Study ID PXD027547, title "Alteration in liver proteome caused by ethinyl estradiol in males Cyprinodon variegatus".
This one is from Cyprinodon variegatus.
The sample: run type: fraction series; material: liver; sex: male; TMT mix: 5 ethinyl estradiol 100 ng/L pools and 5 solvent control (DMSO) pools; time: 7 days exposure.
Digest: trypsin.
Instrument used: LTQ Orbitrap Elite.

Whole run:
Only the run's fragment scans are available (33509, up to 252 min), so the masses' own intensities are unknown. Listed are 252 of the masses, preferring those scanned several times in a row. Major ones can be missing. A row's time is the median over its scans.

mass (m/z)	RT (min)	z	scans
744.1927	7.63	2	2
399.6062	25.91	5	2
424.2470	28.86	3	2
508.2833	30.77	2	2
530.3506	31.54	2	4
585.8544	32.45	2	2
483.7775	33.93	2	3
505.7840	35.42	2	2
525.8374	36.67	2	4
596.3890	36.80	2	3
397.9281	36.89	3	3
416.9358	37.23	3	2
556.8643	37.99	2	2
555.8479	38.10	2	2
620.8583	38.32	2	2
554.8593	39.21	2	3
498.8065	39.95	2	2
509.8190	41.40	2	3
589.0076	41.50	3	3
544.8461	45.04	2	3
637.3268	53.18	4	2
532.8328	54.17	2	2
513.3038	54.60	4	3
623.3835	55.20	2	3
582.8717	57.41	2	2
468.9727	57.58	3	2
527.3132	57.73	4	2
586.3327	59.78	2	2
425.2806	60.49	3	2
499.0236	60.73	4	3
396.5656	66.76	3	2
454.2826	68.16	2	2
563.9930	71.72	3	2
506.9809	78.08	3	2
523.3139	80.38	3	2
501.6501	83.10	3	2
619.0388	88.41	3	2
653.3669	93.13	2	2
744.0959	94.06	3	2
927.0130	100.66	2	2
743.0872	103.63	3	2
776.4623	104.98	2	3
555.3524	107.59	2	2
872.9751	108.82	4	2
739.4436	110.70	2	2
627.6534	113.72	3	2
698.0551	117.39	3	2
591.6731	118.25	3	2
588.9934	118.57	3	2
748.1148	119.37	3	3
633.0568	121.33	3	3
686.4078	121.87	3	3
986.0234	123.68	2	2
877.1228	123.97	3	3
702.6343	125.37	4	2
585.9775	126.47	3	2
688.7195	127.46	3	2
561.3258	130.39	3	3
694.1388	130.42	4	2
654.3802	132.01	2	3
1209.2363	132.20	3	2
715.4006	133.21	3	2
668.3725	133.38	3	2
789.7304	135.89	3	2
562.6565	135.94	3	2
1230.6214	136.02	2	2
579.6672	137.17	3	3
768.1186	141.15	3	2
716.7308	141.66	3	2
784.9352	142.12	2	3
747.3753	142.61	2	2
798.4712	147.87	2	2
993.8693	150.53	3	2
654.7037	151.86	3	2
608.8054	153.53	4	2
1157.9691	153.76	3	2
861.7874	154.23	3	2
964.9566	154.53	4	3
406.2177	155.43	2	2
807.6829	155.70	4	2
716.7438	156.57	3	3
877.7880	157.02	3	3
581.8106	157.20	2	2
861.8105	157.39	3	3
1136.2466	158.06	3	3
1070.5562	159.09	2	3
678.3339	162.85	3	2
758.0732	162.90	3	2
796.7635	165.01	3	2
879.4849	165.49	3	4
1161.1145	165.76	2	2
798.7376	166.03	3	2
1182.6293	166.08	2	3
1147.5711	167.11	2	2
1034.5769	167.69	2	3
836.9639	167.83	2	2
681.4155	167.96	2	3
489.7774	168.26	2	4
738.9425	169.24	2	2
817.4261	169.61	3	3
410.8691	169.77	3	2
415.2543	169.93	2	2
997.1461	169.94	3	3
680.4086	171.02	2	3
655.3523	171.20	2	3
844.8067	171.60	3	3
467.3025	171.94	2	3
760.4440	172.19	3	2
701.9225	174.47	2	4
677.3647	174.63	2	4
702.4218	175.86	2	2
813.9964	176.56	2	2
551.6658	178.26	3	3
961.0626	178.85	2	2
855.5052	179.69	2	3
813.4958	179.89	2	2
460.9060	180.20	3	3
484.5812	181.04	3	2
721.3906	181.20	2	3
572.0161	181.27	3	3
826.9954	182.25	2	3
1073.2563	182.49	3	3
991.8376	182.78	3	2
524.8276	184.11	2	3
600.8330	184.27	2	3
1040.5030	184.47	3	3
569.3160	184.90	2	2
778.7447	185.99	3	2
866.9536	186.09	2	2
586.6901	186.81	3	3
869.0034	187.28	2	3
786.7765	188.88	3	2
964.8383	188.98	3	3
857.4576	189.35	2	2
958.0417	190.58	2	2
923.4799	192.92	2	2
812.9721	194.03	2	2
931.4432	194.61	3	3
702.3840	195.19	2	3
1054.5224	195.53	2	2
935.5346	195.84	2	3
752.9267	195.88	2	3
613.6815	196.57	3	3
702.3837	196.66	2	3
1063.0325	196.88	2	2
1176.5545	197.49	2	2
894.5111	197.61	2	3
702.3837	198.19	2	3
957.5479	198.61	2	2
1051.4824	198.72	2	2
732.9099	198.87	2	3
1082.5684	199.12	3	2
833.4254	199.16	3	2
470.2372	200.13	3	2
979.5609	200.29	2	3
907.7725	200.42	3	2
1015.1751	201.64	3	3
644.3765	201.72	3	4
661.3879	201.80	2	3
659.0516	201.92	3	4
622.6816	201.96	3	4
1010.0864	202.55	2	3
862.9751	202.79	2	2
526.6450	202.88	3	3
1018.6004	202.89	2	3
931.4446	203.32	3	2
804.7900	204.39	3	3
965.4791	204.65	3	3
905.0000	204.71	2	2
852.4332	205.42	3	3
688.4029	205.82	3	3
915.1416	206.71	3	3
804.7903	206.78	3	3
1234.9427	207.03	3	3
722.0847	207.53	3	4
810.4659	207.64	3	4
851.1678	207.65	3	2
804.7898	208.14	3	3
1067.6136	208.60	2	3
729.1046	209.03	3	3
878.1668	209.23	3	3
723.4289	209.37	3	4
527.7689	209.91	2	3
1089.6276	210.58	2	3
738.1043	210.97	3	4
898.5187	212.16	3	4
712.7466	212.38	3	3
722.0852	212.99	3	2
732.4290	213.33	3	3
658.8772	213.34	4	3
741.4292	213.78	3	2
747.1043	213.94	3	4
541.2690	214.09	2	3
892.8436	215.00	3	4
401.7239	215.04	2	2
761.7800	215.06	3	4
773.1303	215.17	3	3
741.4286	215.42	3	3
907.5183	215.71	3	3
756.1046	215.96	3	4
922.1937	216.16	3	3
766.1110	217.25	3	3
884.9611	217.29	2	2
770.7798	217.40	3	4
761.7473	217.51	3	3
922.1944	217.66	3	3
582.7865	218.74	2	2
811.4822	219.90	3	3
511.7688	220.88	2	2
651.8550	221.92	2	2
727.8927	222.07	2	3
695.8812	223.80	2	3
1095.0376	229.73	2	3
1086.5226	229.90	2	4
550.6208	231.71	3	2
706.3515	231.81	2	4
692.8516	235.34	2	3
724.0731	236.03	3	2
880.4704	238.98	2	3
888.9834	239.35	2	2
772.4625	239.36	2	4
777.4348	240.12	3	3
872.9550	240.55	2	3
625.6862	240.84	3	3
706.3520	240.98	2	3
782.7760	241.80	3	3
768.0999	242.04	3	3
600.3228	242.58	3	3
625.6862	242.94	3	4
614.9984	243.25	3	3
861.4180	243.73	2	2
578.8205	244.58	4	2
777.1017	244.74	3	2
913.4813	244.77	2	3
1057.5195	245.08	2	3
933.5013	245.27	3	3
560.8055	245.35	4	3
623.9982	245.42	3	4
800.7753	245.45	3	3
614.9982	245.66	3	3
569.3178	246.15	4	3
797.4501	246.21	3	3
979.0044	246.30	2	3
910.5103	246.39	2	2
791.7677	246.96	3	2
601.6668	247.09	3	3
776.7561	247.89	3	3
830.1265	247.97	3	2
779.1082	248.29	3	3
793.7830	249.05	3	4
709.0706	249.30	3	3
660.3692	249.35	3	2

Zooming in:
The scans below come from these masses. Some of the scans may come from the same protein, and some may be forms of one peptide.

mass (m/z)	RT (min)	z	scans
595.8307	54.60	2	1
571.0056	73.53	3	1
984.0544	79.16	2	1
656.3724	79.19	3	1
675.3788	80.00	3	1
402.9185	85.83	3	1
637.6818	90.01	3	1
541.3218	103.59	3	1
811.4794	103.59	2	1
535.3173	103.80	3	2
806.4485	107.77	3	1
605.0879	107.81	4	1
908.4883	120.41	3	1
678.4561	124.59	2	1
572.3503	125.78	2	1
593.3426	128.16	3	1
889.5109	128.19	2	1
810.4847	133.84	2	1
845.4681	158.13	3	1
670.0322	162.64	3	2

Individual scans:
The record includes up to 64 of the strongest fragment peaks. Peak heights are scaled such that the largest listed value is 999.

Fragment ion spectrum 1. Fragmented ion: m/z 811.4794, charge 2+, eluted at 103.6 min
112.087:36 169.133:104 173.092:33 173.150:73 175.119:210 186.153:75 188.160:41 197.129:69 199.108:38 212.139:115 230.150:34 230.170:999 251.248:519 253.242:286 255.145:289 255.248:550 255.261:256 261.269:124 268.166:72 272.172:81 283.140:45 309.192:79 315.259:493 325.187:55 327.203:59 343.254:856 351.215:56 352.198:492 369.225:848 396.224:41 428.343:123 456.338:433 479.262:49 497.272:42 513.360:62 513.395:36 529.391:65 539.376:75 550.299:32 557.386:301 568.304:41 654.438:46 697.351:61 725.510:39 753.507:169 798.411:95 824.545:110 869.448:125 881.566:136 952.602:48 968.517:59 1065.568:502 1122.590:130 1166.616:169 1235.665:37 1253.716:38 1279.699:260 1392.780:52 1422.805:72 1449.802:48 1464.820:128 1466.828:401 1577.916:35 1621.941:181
Putative peptide: (+229.16)-LITPVAGATAEPPR (0.99)
Protein: L-lactate dehydrogenase (A0A3Q2GQM8)
Annotated peaks:
112.087,immonium R-NH3
169.133,internal PV-CO
173.092,internal AT
175.119,y1+
197.129,internal PV
199.108,internal TP
230.170,tag ion
255.145,y2-NH3+
268.166,internal PVA
272.172,y2+
315.259,a1+
325.187,internal PVAG
343.254,b1+
351.215,y3-H2O+
352.198,y3-NH3+
369.225,y3+
396.224,internal PVAGA
428.343,a2+
456.338,b2+
497.272,internal PVAGAT
529.391,a3+
539.376,b3-H2O+
557.386,b3+
654.438,b4+
725.510,a5+
753.507,b5+
798.411,y8+
824.545,b6+
869.448,y9+
881.566,b7+
952.602,b8+
968.517,y10+
1065.568,y11+
1166.616,y12+
1279.699,y13+
1621.941,precursor+

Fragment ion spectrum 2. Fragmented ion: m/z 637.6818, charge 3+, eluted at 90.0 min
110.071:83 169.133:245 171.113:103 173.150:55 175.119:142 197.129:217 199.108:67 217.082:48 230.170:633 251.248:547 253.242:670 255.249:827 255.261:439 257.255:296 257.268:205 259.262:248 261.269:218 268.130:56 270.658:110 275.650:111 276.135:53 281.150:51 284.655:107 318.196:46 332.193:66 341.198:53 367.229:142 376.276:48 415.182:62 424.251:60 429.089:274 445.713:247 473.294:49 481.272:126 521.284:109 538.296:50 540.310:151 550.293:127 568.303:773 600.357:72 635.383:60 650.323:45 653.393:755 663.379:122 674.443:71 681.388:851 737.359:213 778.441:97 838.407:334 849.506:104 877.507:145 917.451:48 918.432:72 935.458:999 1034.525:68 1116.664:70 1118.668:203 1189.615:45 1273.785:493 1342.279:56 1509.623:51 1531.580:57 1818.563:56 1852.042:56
Putative peptide: (+229.16)-HGGSIPVVPTSEFQAR (0.99)
Protein: Glutamate dehydrogenase (A0A3Q2DRA7)
Annotated peaks:
110.071,immonium H
175.119,y1+
230.170,tag ion
275.650,b4-H2O++
284.655,b4++
332.193,b5-H2O++
341.198,b5++
367.229,b1+
415.182,internal PTSE
424.251,b2+
481.272,b3+
521.284,y4+
540.310,a4+
550.293,b4-H2O+
568.303,b4+
650.323,y5+
653.393,a5+
663.379,b5-H2O+
681.388,b5+
737.359,y6+
778.441,b6+
838.407,y7+
877.507,b7+
917.451,y8-H2O+
918.432,y8-NH3+
935.458,y8+
1034.525,y9+

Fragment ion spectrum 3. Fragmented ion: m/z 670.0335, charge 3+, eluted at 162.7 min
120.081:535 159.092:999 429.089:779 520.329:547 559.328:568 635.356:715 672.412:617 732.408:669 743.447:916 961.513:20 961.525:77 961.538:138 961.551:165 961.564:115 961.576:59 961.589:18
Putative peptide: (+229.16)-ESIIAFAWEPN(+0.98)GSK(+229.16) (0.65); else another sequence or form (0.35)
Protein: Eukaryotic translation initiation factor 3 subunit B (EIF3B, A0A3Q2FXZ0), if the peptide is right
Annotated peaks:
120.081,immonium F
159.092,immonium W
520.329,y3+
559.328,b3+
635.356,y4+
672.412,b4+
732.408,y5+
743.447,b5+
961.551,b7+

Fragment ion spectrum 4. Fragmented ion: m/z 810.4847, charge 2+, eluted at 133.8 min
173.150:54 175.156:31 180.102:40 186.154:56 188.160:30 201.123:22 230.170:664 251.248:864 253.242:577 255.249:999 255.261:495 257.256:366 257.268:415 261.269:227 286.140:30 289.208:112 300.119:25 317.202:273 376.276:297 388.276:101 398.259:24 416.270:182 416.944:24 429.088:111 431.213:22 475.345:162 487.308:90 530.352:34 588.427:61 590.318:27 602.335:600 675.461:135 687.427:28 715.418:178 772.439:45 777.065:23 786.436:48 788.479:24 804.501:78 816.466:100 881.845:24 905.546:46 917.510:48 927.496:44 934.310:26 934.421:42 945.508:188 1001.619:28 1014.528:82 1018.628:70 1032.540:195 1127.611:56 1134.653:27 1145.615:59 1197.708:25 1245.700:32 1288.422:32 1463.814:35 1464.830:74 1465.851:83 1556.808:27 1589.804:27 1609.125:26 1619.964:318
Putative peptide: (+229.16)-SVADLTESIVK(+229.16) (0.99)
Protein: L-lactate dehydrogenase (A0A3Q2GQM8)
Annotated peaks:
230.170,tag ion
286.140,internal VAD
289.208,a1+
317.202,b1+
376.276,y1+
388.276,a2+
398.259,b2-H2O+
416.270,b2+
431.213,internal LTES
475.345,y2+
487.308,b3+
588.427,y3+
602.335,b4+
675.461,y4+
687.427,a5+
715.418,b5+
804.501,y5+
816.466,b6+
905.546,y6+
917.510,a7+
927.496,b7-H2O+
945.508,b7+
1014.528,b8-H2O+
1018.628,y7+
1032.540,b8+
1127.611,b9-H2O+
1145.615,b9+
1619.964,precursor+

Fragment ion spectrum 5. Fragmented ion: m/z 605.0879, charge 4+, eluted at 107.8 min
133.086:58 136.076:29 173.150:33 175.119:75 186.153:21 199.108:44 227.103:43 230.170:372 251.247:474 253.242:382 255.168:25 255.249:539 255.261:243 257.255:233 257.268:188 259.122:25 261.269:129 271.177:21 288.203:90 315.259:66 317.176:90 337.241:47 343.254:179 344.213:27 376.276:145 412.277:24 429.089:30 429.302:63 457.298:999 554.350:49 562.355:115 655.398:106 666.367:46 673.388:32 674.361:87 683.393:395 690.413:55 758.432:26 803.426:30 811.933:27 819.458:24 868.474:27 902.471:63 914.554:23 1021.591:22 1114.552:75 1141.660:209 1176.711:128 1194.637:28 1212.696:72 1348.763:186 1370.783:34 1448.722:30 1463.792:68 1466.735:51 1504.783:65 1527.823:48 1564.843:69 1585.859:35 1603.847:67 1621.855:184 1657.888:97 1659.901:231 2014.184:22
Putative peptide: (+229.16)-LNPEIGTDGDK(+229.16)EQWK(+229.16) (0.99)
Protein: L-lactate dehydrogenase (A0A3Q2GQM8)
Annotated peaks:
230.170,tag ion
315.259,a1+
343.254,b1+
376.276,y1+
429.302,a2+
457.298,b2+
554.350,b3+
562.355,y2+
655.398,a4+
666.367,b4-NH3+
673.388,y3-NH3+
683.393,b4+
690.413,y3+
819.458,y4+
1176.711,y5+
1348.763,y7+
1463.792,y8+
1564.843,y9+
1603.847,y10-H2O+
1621.855,y10+

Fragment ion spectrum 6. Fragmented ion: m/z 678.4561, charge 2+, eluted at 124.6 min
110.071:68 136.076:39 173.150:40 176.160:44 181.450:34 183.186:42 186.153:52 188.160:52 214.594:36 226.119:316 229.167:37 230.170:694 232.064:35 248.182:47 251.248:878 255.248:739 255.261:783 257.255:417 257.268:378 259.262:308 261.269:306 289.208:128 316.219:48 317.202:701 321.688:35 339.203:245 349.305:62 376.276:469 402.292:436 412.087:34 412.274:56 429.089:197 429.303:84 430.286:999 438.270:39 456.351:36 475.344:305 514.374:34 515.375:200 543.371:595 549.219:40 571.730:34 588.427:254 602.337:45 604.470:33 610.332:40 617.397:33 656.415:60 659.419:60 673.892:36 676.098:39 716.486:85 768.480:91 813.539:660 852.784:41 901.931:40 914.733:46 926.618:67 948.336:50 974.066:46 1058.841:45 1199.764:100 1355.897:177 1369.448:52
Putative peptide: (+229.16)-SIIPQIVK(+229.16) (0.99)
Protein: L-lactate dehydrogenase (A0A3Q2GQM8)
Annotated peaks:
226.119,internal PQ
230.170,tag ion
289.208,a1+
317.202,b1+
339.203,internal IPQ
376.276,y1+
402.292,a2+
412.274,b2-H2O+
430.286,b2+
438.270,internal PQIV
475.344,y2+
515.375,a3+
543.371,b3+
588.427,y3+
716.486,y4+
768.480,b5+
813.539,y5+
926.618,y6+
1355.897,precursor+

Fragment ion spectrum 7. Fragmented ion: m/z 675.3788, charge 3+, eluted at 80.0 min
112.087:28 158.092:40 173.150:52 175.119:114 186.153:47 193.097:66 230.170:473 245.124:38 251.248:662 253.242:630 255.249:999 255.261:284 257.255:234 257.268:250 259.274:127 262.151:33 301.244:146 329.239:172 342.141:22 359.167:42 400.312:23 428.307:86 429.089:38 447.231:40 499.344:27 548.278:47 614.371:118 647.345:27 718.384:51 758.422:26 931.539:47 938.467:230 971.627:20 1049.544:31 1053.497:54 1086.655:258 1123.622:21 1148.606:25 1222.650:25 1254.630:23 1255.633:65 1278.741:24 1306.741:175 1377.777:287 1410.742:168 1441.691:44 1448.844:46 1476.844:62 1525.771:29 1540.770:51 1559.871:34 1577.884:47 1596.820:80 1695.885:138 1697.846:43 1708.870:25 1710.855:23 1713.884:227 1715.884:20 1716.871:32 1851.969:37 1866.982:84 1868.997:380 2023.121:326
Putative peptide: unidentified

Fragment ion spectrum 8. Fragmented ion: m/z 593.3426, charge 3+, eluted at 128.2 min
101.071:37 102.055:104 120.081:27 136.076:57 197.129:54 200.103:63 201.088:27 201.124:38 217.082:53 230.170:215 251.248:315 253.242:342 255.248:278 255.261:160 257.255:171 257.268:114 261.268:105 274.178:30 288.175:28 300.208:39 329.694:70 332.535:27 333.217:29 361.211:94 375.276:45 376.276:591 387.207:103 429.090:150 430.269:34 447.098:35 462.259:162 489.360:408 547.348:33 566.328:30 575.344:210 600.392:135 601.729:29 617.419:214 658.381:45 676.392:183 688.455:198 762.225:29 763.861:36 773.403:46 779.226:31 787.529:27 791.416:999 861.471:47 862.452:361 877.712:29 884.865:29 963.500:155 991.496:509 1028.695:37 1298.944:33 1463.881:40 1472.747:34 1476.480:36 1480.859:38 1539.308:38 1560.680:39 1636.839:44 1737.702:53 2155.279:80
Putative peptide: (+229.16)-MTLTDAEVAQLK(+229.16) (0.99)
Protein: L-lactate dehydrogenase (A0A3Q2GQM8)
Annotated peaks:
101.071,immonium Q
102.055,immonium E
200.103,internal AQ
201.088,internal AE
217.082,internal TD
230.170,tag ion
333.217,a1+
361.211,b1+
376.276,y1+
462.259,b2+
489.360,y2+
547.348,a3+
575.344,b3+
600.392,y3-NH3+
617.419,y3+
658.381,b4-H2O+
676.392,b4+
688.455,y4+
773.403,b5-H2O+
787.529,y5+
791.416,b5+
862.452,b6+
963.500,a7+
991.496,b7+

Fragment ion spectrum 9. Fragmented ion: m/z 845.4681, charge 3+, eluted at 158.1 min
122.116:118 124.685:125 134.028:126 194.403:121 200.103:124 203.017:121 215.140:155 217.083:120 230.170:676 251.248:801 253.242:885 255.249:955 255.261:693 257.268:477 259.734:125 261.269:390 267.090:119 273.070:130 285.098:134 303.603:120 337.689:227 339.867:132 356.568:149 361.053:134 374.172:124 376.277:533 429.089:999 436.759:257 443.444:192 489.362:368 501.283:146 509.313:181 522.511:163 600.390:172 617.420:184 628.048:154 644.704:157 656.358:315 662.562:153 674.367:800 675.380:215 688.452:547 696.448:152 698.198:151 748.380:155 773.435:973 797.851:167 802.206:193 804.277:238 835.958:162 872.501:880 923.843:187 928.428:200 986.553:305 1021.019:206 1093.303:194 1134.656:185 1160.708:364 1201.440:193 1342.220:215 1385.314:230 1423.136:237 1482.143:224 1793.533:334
Relative to scan 8, the neutral mass is about 756.38 Da heavier. Recurring here: scan 8's y1+, y2+, y3+ and y4+.
Putative peptide: (+229.16)-GSGVGSVVNMTLTDAEVAQLK(+229.16) (0.90)
Protein: L-lactate dehydrogenase (A0A3Q2GQM8)
Annotated peaks:
230.170,tag ion
376.277,y1+
489.362,y2+
600.390,y3-NH3+
617.420,y3+
656.358,b6-H2O+
674.367,b6+
688.452,y4+
773.435,b7+
872.501,b8+
986.553,b9+

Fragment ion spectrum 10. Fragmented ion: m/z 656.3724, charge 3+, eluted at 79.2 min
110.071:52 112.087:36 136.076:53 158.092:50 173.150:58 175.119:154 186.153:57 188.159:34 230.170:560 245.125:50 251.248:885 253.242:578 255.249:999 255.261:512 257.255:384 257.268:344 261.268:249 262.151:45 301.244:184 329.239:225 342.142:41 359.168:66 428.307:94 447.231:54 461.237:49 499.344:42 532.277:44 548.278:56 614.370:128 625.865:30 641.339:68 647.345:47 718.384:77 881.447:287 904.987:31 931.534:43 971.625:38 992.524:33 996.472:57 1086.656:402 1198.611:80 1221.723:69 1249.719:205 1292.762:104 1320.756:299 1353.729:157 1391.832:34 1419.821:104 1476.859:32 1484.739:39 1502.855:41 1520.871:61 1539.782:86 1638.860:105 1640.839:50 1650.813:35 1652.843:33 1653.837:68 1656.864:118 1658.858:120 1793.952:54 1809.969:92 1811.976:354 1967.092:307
Putative peptide: (+229.16)-VVADK(+229.16)DYAVTANSR (0.99)
Protein: L-lactate dehydrogenase (A0A3Q2GQM8)
Annotated peaks:
112.087,immonium R-NH3
136.076,immonium Y
158.092,y1-NH3+
175.119,y1+
230.170,tag ion
245.125,y2-NH3+
262.151,y2+
301.244,a1+
329.239,b1+
359.168,y3-NH3+
428.307,b2+
447.231,y4+
499.344,b3+
548.278,y5+
614.370,b4+
647.345,y6+
718.384,y7+
881.447,y8+
971.625,b5+
996.472,y9+
1086.656,b6+
1221.723,a7+
1249.719,b7+
1292.762,a8+
1320.756,b8+
1353.729,y10+
1391.832,a9+
1419.821,b9+
1502.855,b10-H2O+
1520.871,b10+
1539.782,y12+
1638.860,y13+
1967.092,precursor+

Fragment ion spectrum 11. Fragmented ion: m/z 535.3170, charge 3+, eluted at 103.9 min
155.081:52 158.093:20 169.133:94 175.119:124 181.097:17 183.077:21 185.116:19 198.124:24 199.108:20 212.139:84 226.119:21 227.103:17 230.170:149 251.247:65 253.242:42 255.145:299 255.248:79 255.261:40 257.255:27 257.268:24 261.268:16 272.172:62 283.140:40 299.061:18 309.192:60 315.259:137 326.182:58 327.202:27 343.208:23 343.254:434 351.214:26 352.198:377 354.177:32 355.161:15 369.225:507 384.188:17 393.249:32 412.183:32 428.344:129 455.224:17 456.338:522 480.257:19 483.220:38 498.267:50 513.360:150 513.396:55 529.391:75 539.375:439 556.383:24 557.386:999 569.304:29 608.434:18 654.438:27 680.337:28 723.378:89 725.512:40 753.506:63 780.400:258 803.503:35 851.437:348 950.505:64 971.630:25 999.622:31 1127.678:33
Relative to scan 1, this peptide measures about 18.02 Da lighter. The peaks in common include that scan's b1+, b2+, b3+, b4+, b5+, y1+, y2+ and y3+. Moved by the same mass: that scan's y8+ to 780.400, y9+ to 851.437, y10+ to 950.505.
Putative peptide: (+229.16)-LITPVAGAT(-18.01)AEPPR (0.85); else another sequence or form (0.15)
Protein: L-lactate dehydrogenase (A0A3Q2GQM8)
Annotated peaks:
155.081,internal AT(-18.01)
158.093,y1-NH3+
175.119,y1+
181.097,internal TP-H2O
185.116,y3++
199.108,internal TP
226.119,internal AT(-18.01)A
227.103,internal EP
230.170,tag ion
255.145,y2-NH3+
272.172,y2+
283.140,internal AGAT(-18.01)
315.259,a1+
343.254,b1+
351.214,y3-H2O+
352.198,y3-NH3+
355.161,internal AT(-18.01)AE
369.225,y3+
428.344,a2+
456.338,b2+
480.257,y4-H2O+
498.267,y4+
529.391,a3+
539.375,b3-H2O+
557.386,b3+
569.304,y5+
654.438,b4+
723.378,y7+
725.512,a5+
753.506,b5+
780.400,y8+
851.437,y9+
950.505,y10+

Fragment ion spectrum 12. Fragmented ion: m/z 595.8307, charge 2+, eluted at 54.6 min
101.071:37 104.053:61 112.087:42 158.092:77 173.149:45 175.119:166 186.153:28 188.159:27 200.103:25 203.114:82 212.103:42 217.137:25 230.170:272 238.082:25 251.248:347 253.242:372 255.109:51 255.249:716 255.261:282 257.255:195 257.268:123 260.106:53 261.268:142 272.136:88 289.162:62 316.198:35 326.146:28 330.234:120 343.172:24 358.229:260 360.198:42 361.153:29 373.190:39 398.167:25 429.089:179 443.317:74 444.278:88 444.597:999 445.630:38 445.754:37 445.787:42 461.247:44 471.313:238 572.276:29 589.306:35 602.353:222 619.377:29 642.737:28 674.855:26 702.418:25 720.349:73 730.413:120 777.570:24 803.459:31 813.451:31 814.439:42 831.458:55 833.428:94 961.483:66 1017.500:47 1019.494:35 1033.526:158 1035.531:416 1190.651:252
Putative peptide: (+229.16)-QIMQTANR (0.99)
Protein: Glutamate dehydrogenase (A0A3Q2DRA7)
Annotated peaks:
101.071,immonium Q
104.053,immonium M
112.087,immonium R-NH3
158.092,y1-NH3+
175.119,y1+
230.170,tag ion
272.136,y2-NH3+
289.162,y2+
330.234,a1+
343.172,y3-NH3+
358.229,b1+
360.198,y3+
361.153,internal MQT
373.190,internal IMQ
443.317,a2+
461.247,y4+
471.313,b2+
572.276,y5-NH3+
589.306,y5+
602.353,b3+
702.418,a4+
720.349,y6+
730.413,b4+
803.459,a5+
813.451,b5-H2O+
814.439,b5-NH3+
831.458,b5+
833.428,y7+
1190.651,precursor+

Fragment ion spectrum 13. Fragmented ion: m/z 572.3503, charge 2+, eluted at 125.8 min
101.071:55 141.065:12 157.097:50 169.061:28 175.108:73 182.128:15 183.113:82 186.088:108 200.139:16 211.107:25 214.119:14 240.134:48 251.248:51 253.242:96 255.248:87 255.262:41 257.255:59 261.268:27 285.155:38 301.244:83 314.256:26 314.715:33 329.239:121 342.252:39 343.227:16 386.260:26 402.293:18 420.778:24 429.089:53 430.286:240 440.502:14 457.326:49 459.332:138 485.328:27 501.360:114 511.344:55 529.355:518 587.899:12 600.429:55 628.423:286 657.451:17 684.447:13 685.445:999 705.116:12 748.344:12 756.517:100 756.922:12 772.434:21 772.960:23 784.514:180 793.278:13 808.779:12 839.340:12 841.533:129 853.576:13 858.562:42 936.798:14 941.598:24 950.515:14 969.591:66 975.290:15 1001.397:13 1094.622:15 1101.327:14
Putative peptide: (+229.16)-VTVVGVGQVG (0.99)
Protein: L-lactate dehydrogenase (A0A3Q2GQM8)
Annotated peaks:
101.071,immonium Q
157.097,y2-H2O+
175.108,y2+
186.088,internal GQ
214.119,internal GVG
285.155,y3-H2O+
301.244,a1+
329.239,b1+
402.293,a2+
430.286,b2+
501.360,a3+
511.344,b3-H2O+
529.355,b3+
600.429,a4+
628.423,b4+
657.451,a5+
685.445,b5+
756.517,a6+
784.514,b6+
841.533,b7+
941.598,a8+
969.591,b8+

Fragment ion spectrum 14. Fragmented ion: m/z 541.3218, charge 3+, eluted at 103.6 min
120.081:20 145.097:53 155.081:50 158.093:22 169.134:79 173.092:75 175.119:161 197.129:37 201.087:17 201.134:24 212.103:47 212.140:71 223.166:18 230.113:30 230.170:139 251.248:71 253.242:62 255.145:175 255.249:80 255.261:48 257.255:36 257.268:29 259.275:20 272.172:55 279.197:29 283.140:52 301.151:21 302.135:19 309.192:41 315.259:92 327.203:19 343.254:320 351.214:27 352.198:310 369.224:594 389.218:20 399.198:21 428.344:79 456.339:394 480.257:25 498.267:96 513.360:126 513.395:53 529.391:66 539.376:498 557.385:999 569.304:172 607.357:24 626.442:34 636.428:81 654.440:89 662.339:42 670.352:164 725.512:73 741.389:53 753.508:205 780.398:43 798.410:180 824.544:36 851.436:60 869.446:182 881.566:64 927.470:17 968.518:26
Same neutral mass as scan 1, at another charge and at about the same time. Recurring here: scan 1's b6+, b7+, y1+, y2+, y3+, y8+, y9+ and y10+.
Putative peptide: (+229.16)-LITPVAGATAEPPR (0.99)
Protein: L-lactate dehydrogenase (A0A3Q2GQM8)
Annotated peaks:
145.097,internal AT-CO
155.081,internal AT-H2O
158.093,y1-NH3+
169.134,internal PV-CO
173.092,internal AT
175.119,y1+
197.129,internal PV
201.087,internal AE
212.103,internal GAT-H2O
230.113,internal GAT
230.170,tag ion
255.145,y2-NH3+
272.172,y2+
301.151,internal AGAT
302.135,internal TAE
315.259,a1+
343.254,b1+
351.214,y3-H2O+
352.198,y3-NH3+
369.224,y3+
428.344,a2+
456.339,b2+
480.257,y4-H2O+
498.267,y4+
529.391,a3+
539.376,b3-H2O+
557.385,b3+
569.304,y5+
626.442,a4+
636.428,b4-H2O+
654.440,b4+
670.352,y6+
725.512,a5+
741.389,y7+
753.508,b5+
780.398,y8-H2O+
798.410,y8+
824.544,b6+
851.436,y9-H2O+
869.446,y9+
881.566,b7+
968.518,y10+

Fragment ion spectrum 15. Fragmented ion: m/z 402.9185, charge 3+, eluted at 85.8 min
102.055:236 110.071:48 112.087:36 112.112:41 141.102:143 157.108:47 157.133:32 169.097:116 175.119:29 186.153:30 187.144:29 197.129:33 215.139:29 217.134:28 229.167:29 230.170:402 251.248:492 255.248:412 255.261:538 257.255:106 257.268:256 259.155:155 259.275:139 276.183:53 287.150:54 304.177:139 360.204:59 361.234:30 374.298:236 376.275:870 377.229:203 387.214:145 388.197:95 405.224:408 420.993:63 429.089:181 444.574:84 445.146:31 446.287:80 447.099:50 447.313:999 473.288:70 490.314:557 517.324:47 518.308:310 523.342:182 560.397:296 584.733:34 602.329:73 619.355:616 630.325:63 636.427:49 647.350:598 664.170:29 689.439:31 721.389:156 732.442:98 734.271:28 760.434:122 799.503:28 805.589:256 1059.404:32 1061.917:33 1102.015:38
Putative peptide: RFTIELAK(+229.16) (0.99)
Protein: Glutamate dehydrogenase (A0A3Q2DRA7)
Annotated peaks:
102.055,immonium E
112.087,immonium R-NH3
187.144,internal TI-CO
197.129,internal TI-H2O
215.139,internal TI
230.170,tag ion
276.183,a2+
287.150,b2-NH3+
304.177,b2+
376.275,y1+
377.229,a3+
387.214,b3-H2O+
388.197,b3-NH3+
405.224,b3+
447.313,y2+
490.314,a4+
518.308,b4+
560.397,y3+
619.355,a5+
630.325,b5-NH3+
647.350,b5+
689.439,y4+
732.442,a6+
760.434,b6+

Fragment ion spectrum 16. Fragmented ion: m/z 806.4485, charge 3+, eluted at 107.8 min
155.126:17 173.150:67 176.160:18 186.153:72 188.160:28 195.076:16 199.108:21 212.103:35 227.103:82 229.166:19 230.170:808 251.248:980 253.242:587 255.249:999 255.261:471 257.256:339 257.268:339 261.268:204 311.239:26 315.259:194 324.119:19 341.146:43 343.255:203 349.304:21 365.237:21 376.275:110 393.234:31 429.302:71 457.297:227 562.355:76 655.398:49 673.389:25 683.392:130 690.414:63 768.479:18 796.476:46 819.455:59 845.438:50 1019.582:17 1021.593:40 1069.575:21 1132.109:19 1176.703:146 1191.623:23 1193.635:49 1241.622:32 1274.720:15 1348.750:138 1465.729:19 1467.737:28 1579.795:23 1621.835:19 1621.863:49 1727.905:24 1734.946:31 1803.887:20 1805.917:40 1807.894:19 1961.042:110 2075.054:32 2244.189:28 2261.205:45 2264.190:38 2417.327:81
The same neutral mass as scan 5, at another charge and at about the same time. The peaks in common include scan 5's b4+, y1+, y2+, y3+, y4+, y5+, y7+ and y10+.
Putative peptide: (+229.16)-LNPEIGTDGDK(+229.16)EQWK(+229.16) (0.99)
Protein: L-lactate dehydrogenase (A0A3Q2GQM8)
Annotated peaks:
230.170,tag ion
315.259,a1+
341.146,internal NPE
343.255,b1+
376.275,y1+
429.302,a2+
457.297,b2+
562.355,y2+
655.398,a4+
673.389,y3-NH3+
683.392,b4+
690.414,y3+
768.479,a5+
796.476,b5+
819.455,y4+
1069.575,b8+
1176.703,y5+
1241.622,b10+
1274.720,y6-NH3+
1348.750,y7+
1621.863,y10+
1734.946,y11+
1961.042,y13+
2417.327,precursor+

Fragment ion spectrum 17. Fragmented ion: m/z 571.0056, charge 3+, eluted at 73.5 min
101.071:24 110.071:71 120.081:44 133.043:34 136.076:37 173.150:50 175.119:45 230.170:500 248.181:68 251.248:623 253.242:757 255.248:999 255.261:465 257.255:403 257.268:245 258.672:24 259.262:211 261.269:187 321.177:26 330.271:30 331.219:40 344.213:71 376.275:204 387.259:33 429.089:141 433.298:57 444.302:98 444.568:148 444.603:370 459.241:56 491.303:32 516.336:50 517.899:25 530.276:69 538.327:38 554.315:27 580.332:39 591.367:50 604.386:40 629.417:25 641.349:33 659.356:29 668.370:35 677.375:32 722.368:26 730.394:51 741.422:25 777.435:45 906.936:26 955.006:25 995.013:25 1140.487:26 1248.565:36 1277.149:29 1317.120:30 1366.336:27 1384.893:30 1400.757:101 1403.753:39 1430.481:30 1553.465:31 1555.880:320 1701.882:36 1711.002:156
Putative peptide: (+229.16)-NADGYK(+229.16)LDK(+229.16) (0.65); else another sequence or form (0.35)
Protein: Eukaryotic translation initiation factor 3 subunit B (EIF3B, A0A3Q2FXZ0), if the peptide is right
Annotated peaks:
136.076,immonium Y
230.170,tag ion
344.213,b1+
376.275,y1+
387.259,a2+
491.303,y2+
530.276,b3+
554.315,b6++
591.367,y6++
604.386,y3+
668.370,b8++
1711.002,precursor+

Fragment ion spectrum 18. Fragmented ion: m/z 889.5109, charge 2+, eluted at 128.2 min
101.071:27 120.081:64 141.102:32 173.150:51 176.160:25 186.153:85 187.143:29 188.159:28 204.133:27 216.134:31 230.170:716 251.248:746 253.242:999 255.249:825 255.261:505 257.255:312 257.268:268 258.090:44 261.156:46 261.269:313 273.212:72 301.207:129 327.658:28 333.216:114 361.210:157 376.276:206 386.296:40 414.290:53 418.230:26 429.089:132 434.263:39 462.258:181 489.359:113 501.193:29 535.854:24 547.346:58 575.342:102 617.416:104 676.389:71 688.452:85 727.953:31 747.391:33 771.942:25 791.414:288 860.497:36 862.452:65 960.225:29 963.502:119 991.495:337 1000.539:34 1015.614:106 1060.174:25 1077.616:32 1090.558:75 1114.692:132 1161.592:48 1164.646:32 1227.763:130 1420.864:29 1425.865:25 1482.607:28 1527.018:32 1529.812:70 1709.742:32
Same neutral mass as scan 8, in a different charge state and at about the same time. Shared peaks include scan 8's b4+, b5+, b6+, b7+, y1+, y2+, y3+ and y4+.
Putative peptide: (+229.16)-MTLTDAEVAQLK(+229.16) (0.99)
Protein: L-lactate dehydrogenase (A0A3Q2GQM8)
Annotated peaks:
101.071,immonium Q
230.170,tag ion
333.216,a1+
361.210,b1+
376.276,y1+
434.263,a2+
462.258,b2+
489.359,y2+
547.346,a3+
575.342,b3+
617.416,y3+
676.389,b4+
688.452,y4+
791.414,b5+
862.452,b6+
963.502,a7+
991.495,b7+
1090.558,b8+
1161.592,b9+

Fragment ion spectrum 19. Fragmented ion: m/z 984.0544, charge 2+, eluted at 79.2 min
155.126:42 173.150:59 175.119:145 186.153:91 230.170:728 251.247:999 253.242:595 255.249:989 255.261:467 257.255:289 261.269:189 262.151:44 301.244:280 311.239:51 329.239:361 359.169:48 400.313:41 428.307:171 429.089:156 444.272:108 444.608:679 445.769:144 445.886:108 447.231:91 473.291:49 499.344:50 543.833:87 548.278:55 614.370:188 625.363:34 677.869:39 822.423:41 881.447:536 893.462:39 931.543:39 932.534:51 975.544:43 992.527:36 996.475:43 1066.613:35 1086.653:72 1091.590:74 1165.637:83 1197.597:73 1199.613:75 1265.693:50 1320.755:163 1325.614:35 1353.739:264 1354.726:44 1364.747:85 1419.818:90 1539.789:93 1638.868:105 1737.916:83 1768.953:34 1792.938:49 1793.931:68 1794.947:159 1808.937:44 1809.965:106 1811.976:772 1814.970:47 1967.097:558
The same neutral mass as scan 10, in a different charge state and at about the same time. Shared peaks include that scan's y2+, y4+, y5+, y8+, y9+, y10+, y12+ and y13+.
Putative peptide: (+229.16)-VVADK(+229.16)DYAVTANSR (0.99)
Protein: L-lactate dehydrogenase (A0A3Q2GQM8)
Annotated peaks:
175.119,y1+
230.170,tag ion
262.151,y2+
301.244,a1+
329.239,b1+
359.169,y3-NH3+
400.313,a2+
428.307,b2+
447.231,y4+
499.344,b3+
548.278,y5+
614.370,b4+
625.363,b7++
881.447,y8+
975.544,precursor-NH3++
996.475,y9+
1086.653,b6+
1320.755,b8+
1353.739,y10+
1419.818,b9+
1539.789,y12+
1638.868,y13+
1967.097,precursor+

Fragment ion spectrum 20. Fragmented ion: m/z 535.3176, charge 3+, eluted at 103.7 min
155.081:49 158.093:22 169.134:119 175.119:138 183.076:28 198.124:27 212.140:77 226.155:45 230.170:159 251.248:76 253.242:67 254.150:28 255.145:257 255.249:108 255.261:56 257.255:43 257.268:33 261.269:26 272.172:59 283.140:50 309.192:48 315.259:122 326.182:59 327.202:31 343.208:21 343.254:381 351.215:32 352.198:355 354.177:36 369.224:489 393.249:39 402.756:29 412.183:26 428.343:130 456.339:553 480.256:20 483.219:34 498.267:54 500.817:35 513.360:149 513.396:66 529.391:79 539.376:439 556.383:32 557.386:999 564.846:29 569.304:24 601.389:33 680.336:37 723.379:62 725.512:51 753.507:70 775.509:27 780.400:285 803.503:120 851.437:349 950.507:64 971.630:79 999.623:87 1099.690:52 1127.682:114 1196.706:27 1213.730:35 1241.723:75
The same precursor as scan 11 and at about the same time. Recurring here: that scan's y2+, y3+, y4+, y5+, y7+, y8+, y9+ and y10+.
Putative peptide: (+229.16)-LITPVAGAT(-18.01)AEPPR (0.85); else another sequence or form (0.15)
Protein: L-lactate dehydrogenase (A0A3Q2GQM8)
Annotated peaks:
155.081,internal AT(-18.01)
158.093,y1-NH3+
175.119,y1+
230.170,tag ion
255.145,y2-NH3+
272.172,y2+
283.140,internal AGAT(-18.01)
315.259,a1+
343.254,b1+
351.215,y3-H2O+
352.198,y3-NH3+
369.224,y3+
428.343,a2+
456.339,b2+
480.256,y4-H2O+
498.267,y4+
529.391,a3+
539.376,b3-H2O+
557.386,b3+
569.304,y5+
723.379,y7+
725.512,a5+
753.507,b5+
780.400,y8+
851.437,y9+
950.507,y10+

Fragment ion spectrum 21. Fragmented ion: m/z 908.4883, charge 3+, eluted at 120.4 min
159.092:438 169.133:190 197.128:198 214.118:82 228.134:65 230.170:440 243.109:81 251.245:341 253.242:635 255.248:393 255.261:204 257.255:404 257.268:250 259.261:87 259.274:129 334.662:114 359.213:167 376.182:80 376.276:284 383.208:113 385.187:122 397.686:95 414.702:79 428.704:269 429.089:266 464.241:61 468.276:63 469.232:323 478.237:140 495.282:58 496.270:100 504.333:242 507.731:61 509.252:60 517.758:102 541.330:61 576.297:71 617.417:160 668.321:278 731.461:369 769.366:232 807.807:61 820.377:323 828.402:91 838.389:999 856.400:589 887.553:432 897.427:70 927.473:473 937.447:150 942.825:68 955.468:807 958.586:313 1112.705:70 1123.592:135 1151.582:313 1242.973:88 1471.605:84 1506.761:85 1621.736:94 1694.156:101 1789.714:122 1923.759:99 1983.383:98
Putative peptide: (+229.16)-EHGDTSVPVWSGANVAGVNLQK(+229.16) (0.99)
Protein: L-lactate dehydrogenase (A0A3Q2GQM8)
Annotated peaks:
159.092,immonium W
169.133,internal VP-CO
197.128,internal VP
214.118,internal NV
228.134,internal NL
230.170,tag ion
243.109,internal GAN
334.662,b4++
359.213,b1+
376.182,b5-H2O++
376.276,y1+
383.208,internal PVW
385.187,b5++
428.704,b6++
468.276,a2+
469.232,b7-H2O++
478.237,b7++
496.270,b2+
504.333,y2+
517.758,b8-H2O++
576.297,b9++
617.417,y3+
668.321,b4+
731.461,y4+
769.366,b5+
828.402,a6+
838.389,b6-H2O+
856.400,b6+
887.553,y6+
927.473,a7+
937.447,b7-H2O+
955.468,b7+
958.586,y7+
1123.592,a9+
1151.582,b9+

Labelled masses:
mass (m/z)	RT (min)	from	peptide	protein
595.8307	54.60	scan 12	(+229.16)-QIMQTANR	Glutamate dehydrogenase (A0A3Q2DRA7)
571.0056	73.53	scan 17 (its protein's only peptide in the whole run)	(+229.16)-NADGYK(+229.16)LDK(+229.16) (uncertain)	EIF3B, if the peptide is right (rests on one peptide)
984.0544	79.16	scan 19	(+229.16)-VVADK(+229.16)DYAVTANSR	L-lactate dehydrogenase (A0A3Q2GQM8)
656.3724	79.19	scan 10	(+229.16)-VVADK(+229.16)DYAVTANSR	L-lactate dehydrogenase (A0A3Q2GQM8)
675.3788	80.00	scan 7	not assigned	-
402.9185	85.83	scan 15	RFTIELAK(+229.16)	Glutamate dehydrogenase (A0A3Q2DRA7)
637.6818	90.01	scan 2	(+229.16)-HGGSIPVVPTSEFQAR	Glutamate dehydrogenase (A0A3Q2DRA7)
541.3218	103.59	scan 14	(+229.16)-LITPVAGATAEPPR	L-lactate dehydrogenase (A0A3Q2GQM8)
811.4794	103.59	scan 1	(+229.16)-LITPVAGATAEPPR	L-lactate dehydrogenase (A0A3Q2GQM8)
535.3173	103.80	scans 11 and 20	(+229.16)-LITPVAGAT(-18.01)AEPPR	L-lactate dehydrogenase (A0A3Q2GQM8)
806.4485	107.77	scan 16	(+229.16)-LNPEIGTDGDK(+229.16)EQWK(+229.16)	L-lactate dehydrogenase (A0A3Q2GQM8)
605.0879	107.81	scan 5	(+229.16)-LNPEIGTDGDK(+229.16)EQWK(+229.16)	L-lactate dehydrogenase (A0A3Q2GQM8)
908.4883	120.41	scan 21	(+229.16)-EHGDTSVPVWSGANVAGVNLQK(+229.16)	L-lactate dehydrogenase (A0A3Q2GQM8)
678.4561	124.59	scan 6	(+229.16)-SIIPQIVK(+229.16)	L-lactate dehydrogenase (A0A3Q2GQM8)
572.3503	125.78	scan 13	(+229.16)-VTVVGVGQVG	L-lactate dehydrogenase (A0A3Q2GQM8)
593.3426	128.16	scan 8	(+229.16)-MTLTDAEVAQLK(+229.16)	L-lactate dehydrogenase (A0A3Q2GQM8)
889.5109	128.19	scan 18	(+229.16)-MTLTDAEVAQLK(+229.16)	L-lactate dehydrogenase (A0A3Q2GQM8)
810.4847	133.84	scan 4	(+229.16)-SVADLTESIVK(+229.16)	L-lactate dehydrogenase (A0A3Q2GQM8)
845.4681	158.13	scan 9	(+229.16)-GSGVGSVVNMTLTDAEVAQLK(+229.16)	L-lactate dehydrogenase (A0A3Q2GQM8)
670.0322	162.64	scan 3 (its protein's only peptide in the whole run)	(+229.16)-ESIIAFAWEPN(+0.98)GSK(+229.16) (uncertain)	EIF3B, if the peptide is right (rests on one peptide)

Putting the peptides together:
- Scans 1, 4, 5, 6, 8, 9, 10, 11, 13, 14, 16, 18, 19, 20 and 21: 9 peptides of L-lactate dehydrogenase (A0A3Q2GQM8). These scans cover residues 8-21, 24-33, 78-91, 120-127, 193-229, 256-266 and 298-318 of its 334 residues.
- Scans 2, 12 and 15: 3 peptides of Glutamate dehydrogenase (A0A3Q2DRA7). These scans cover residues 185-192, 462-477 and 501-508 of its 539 residues.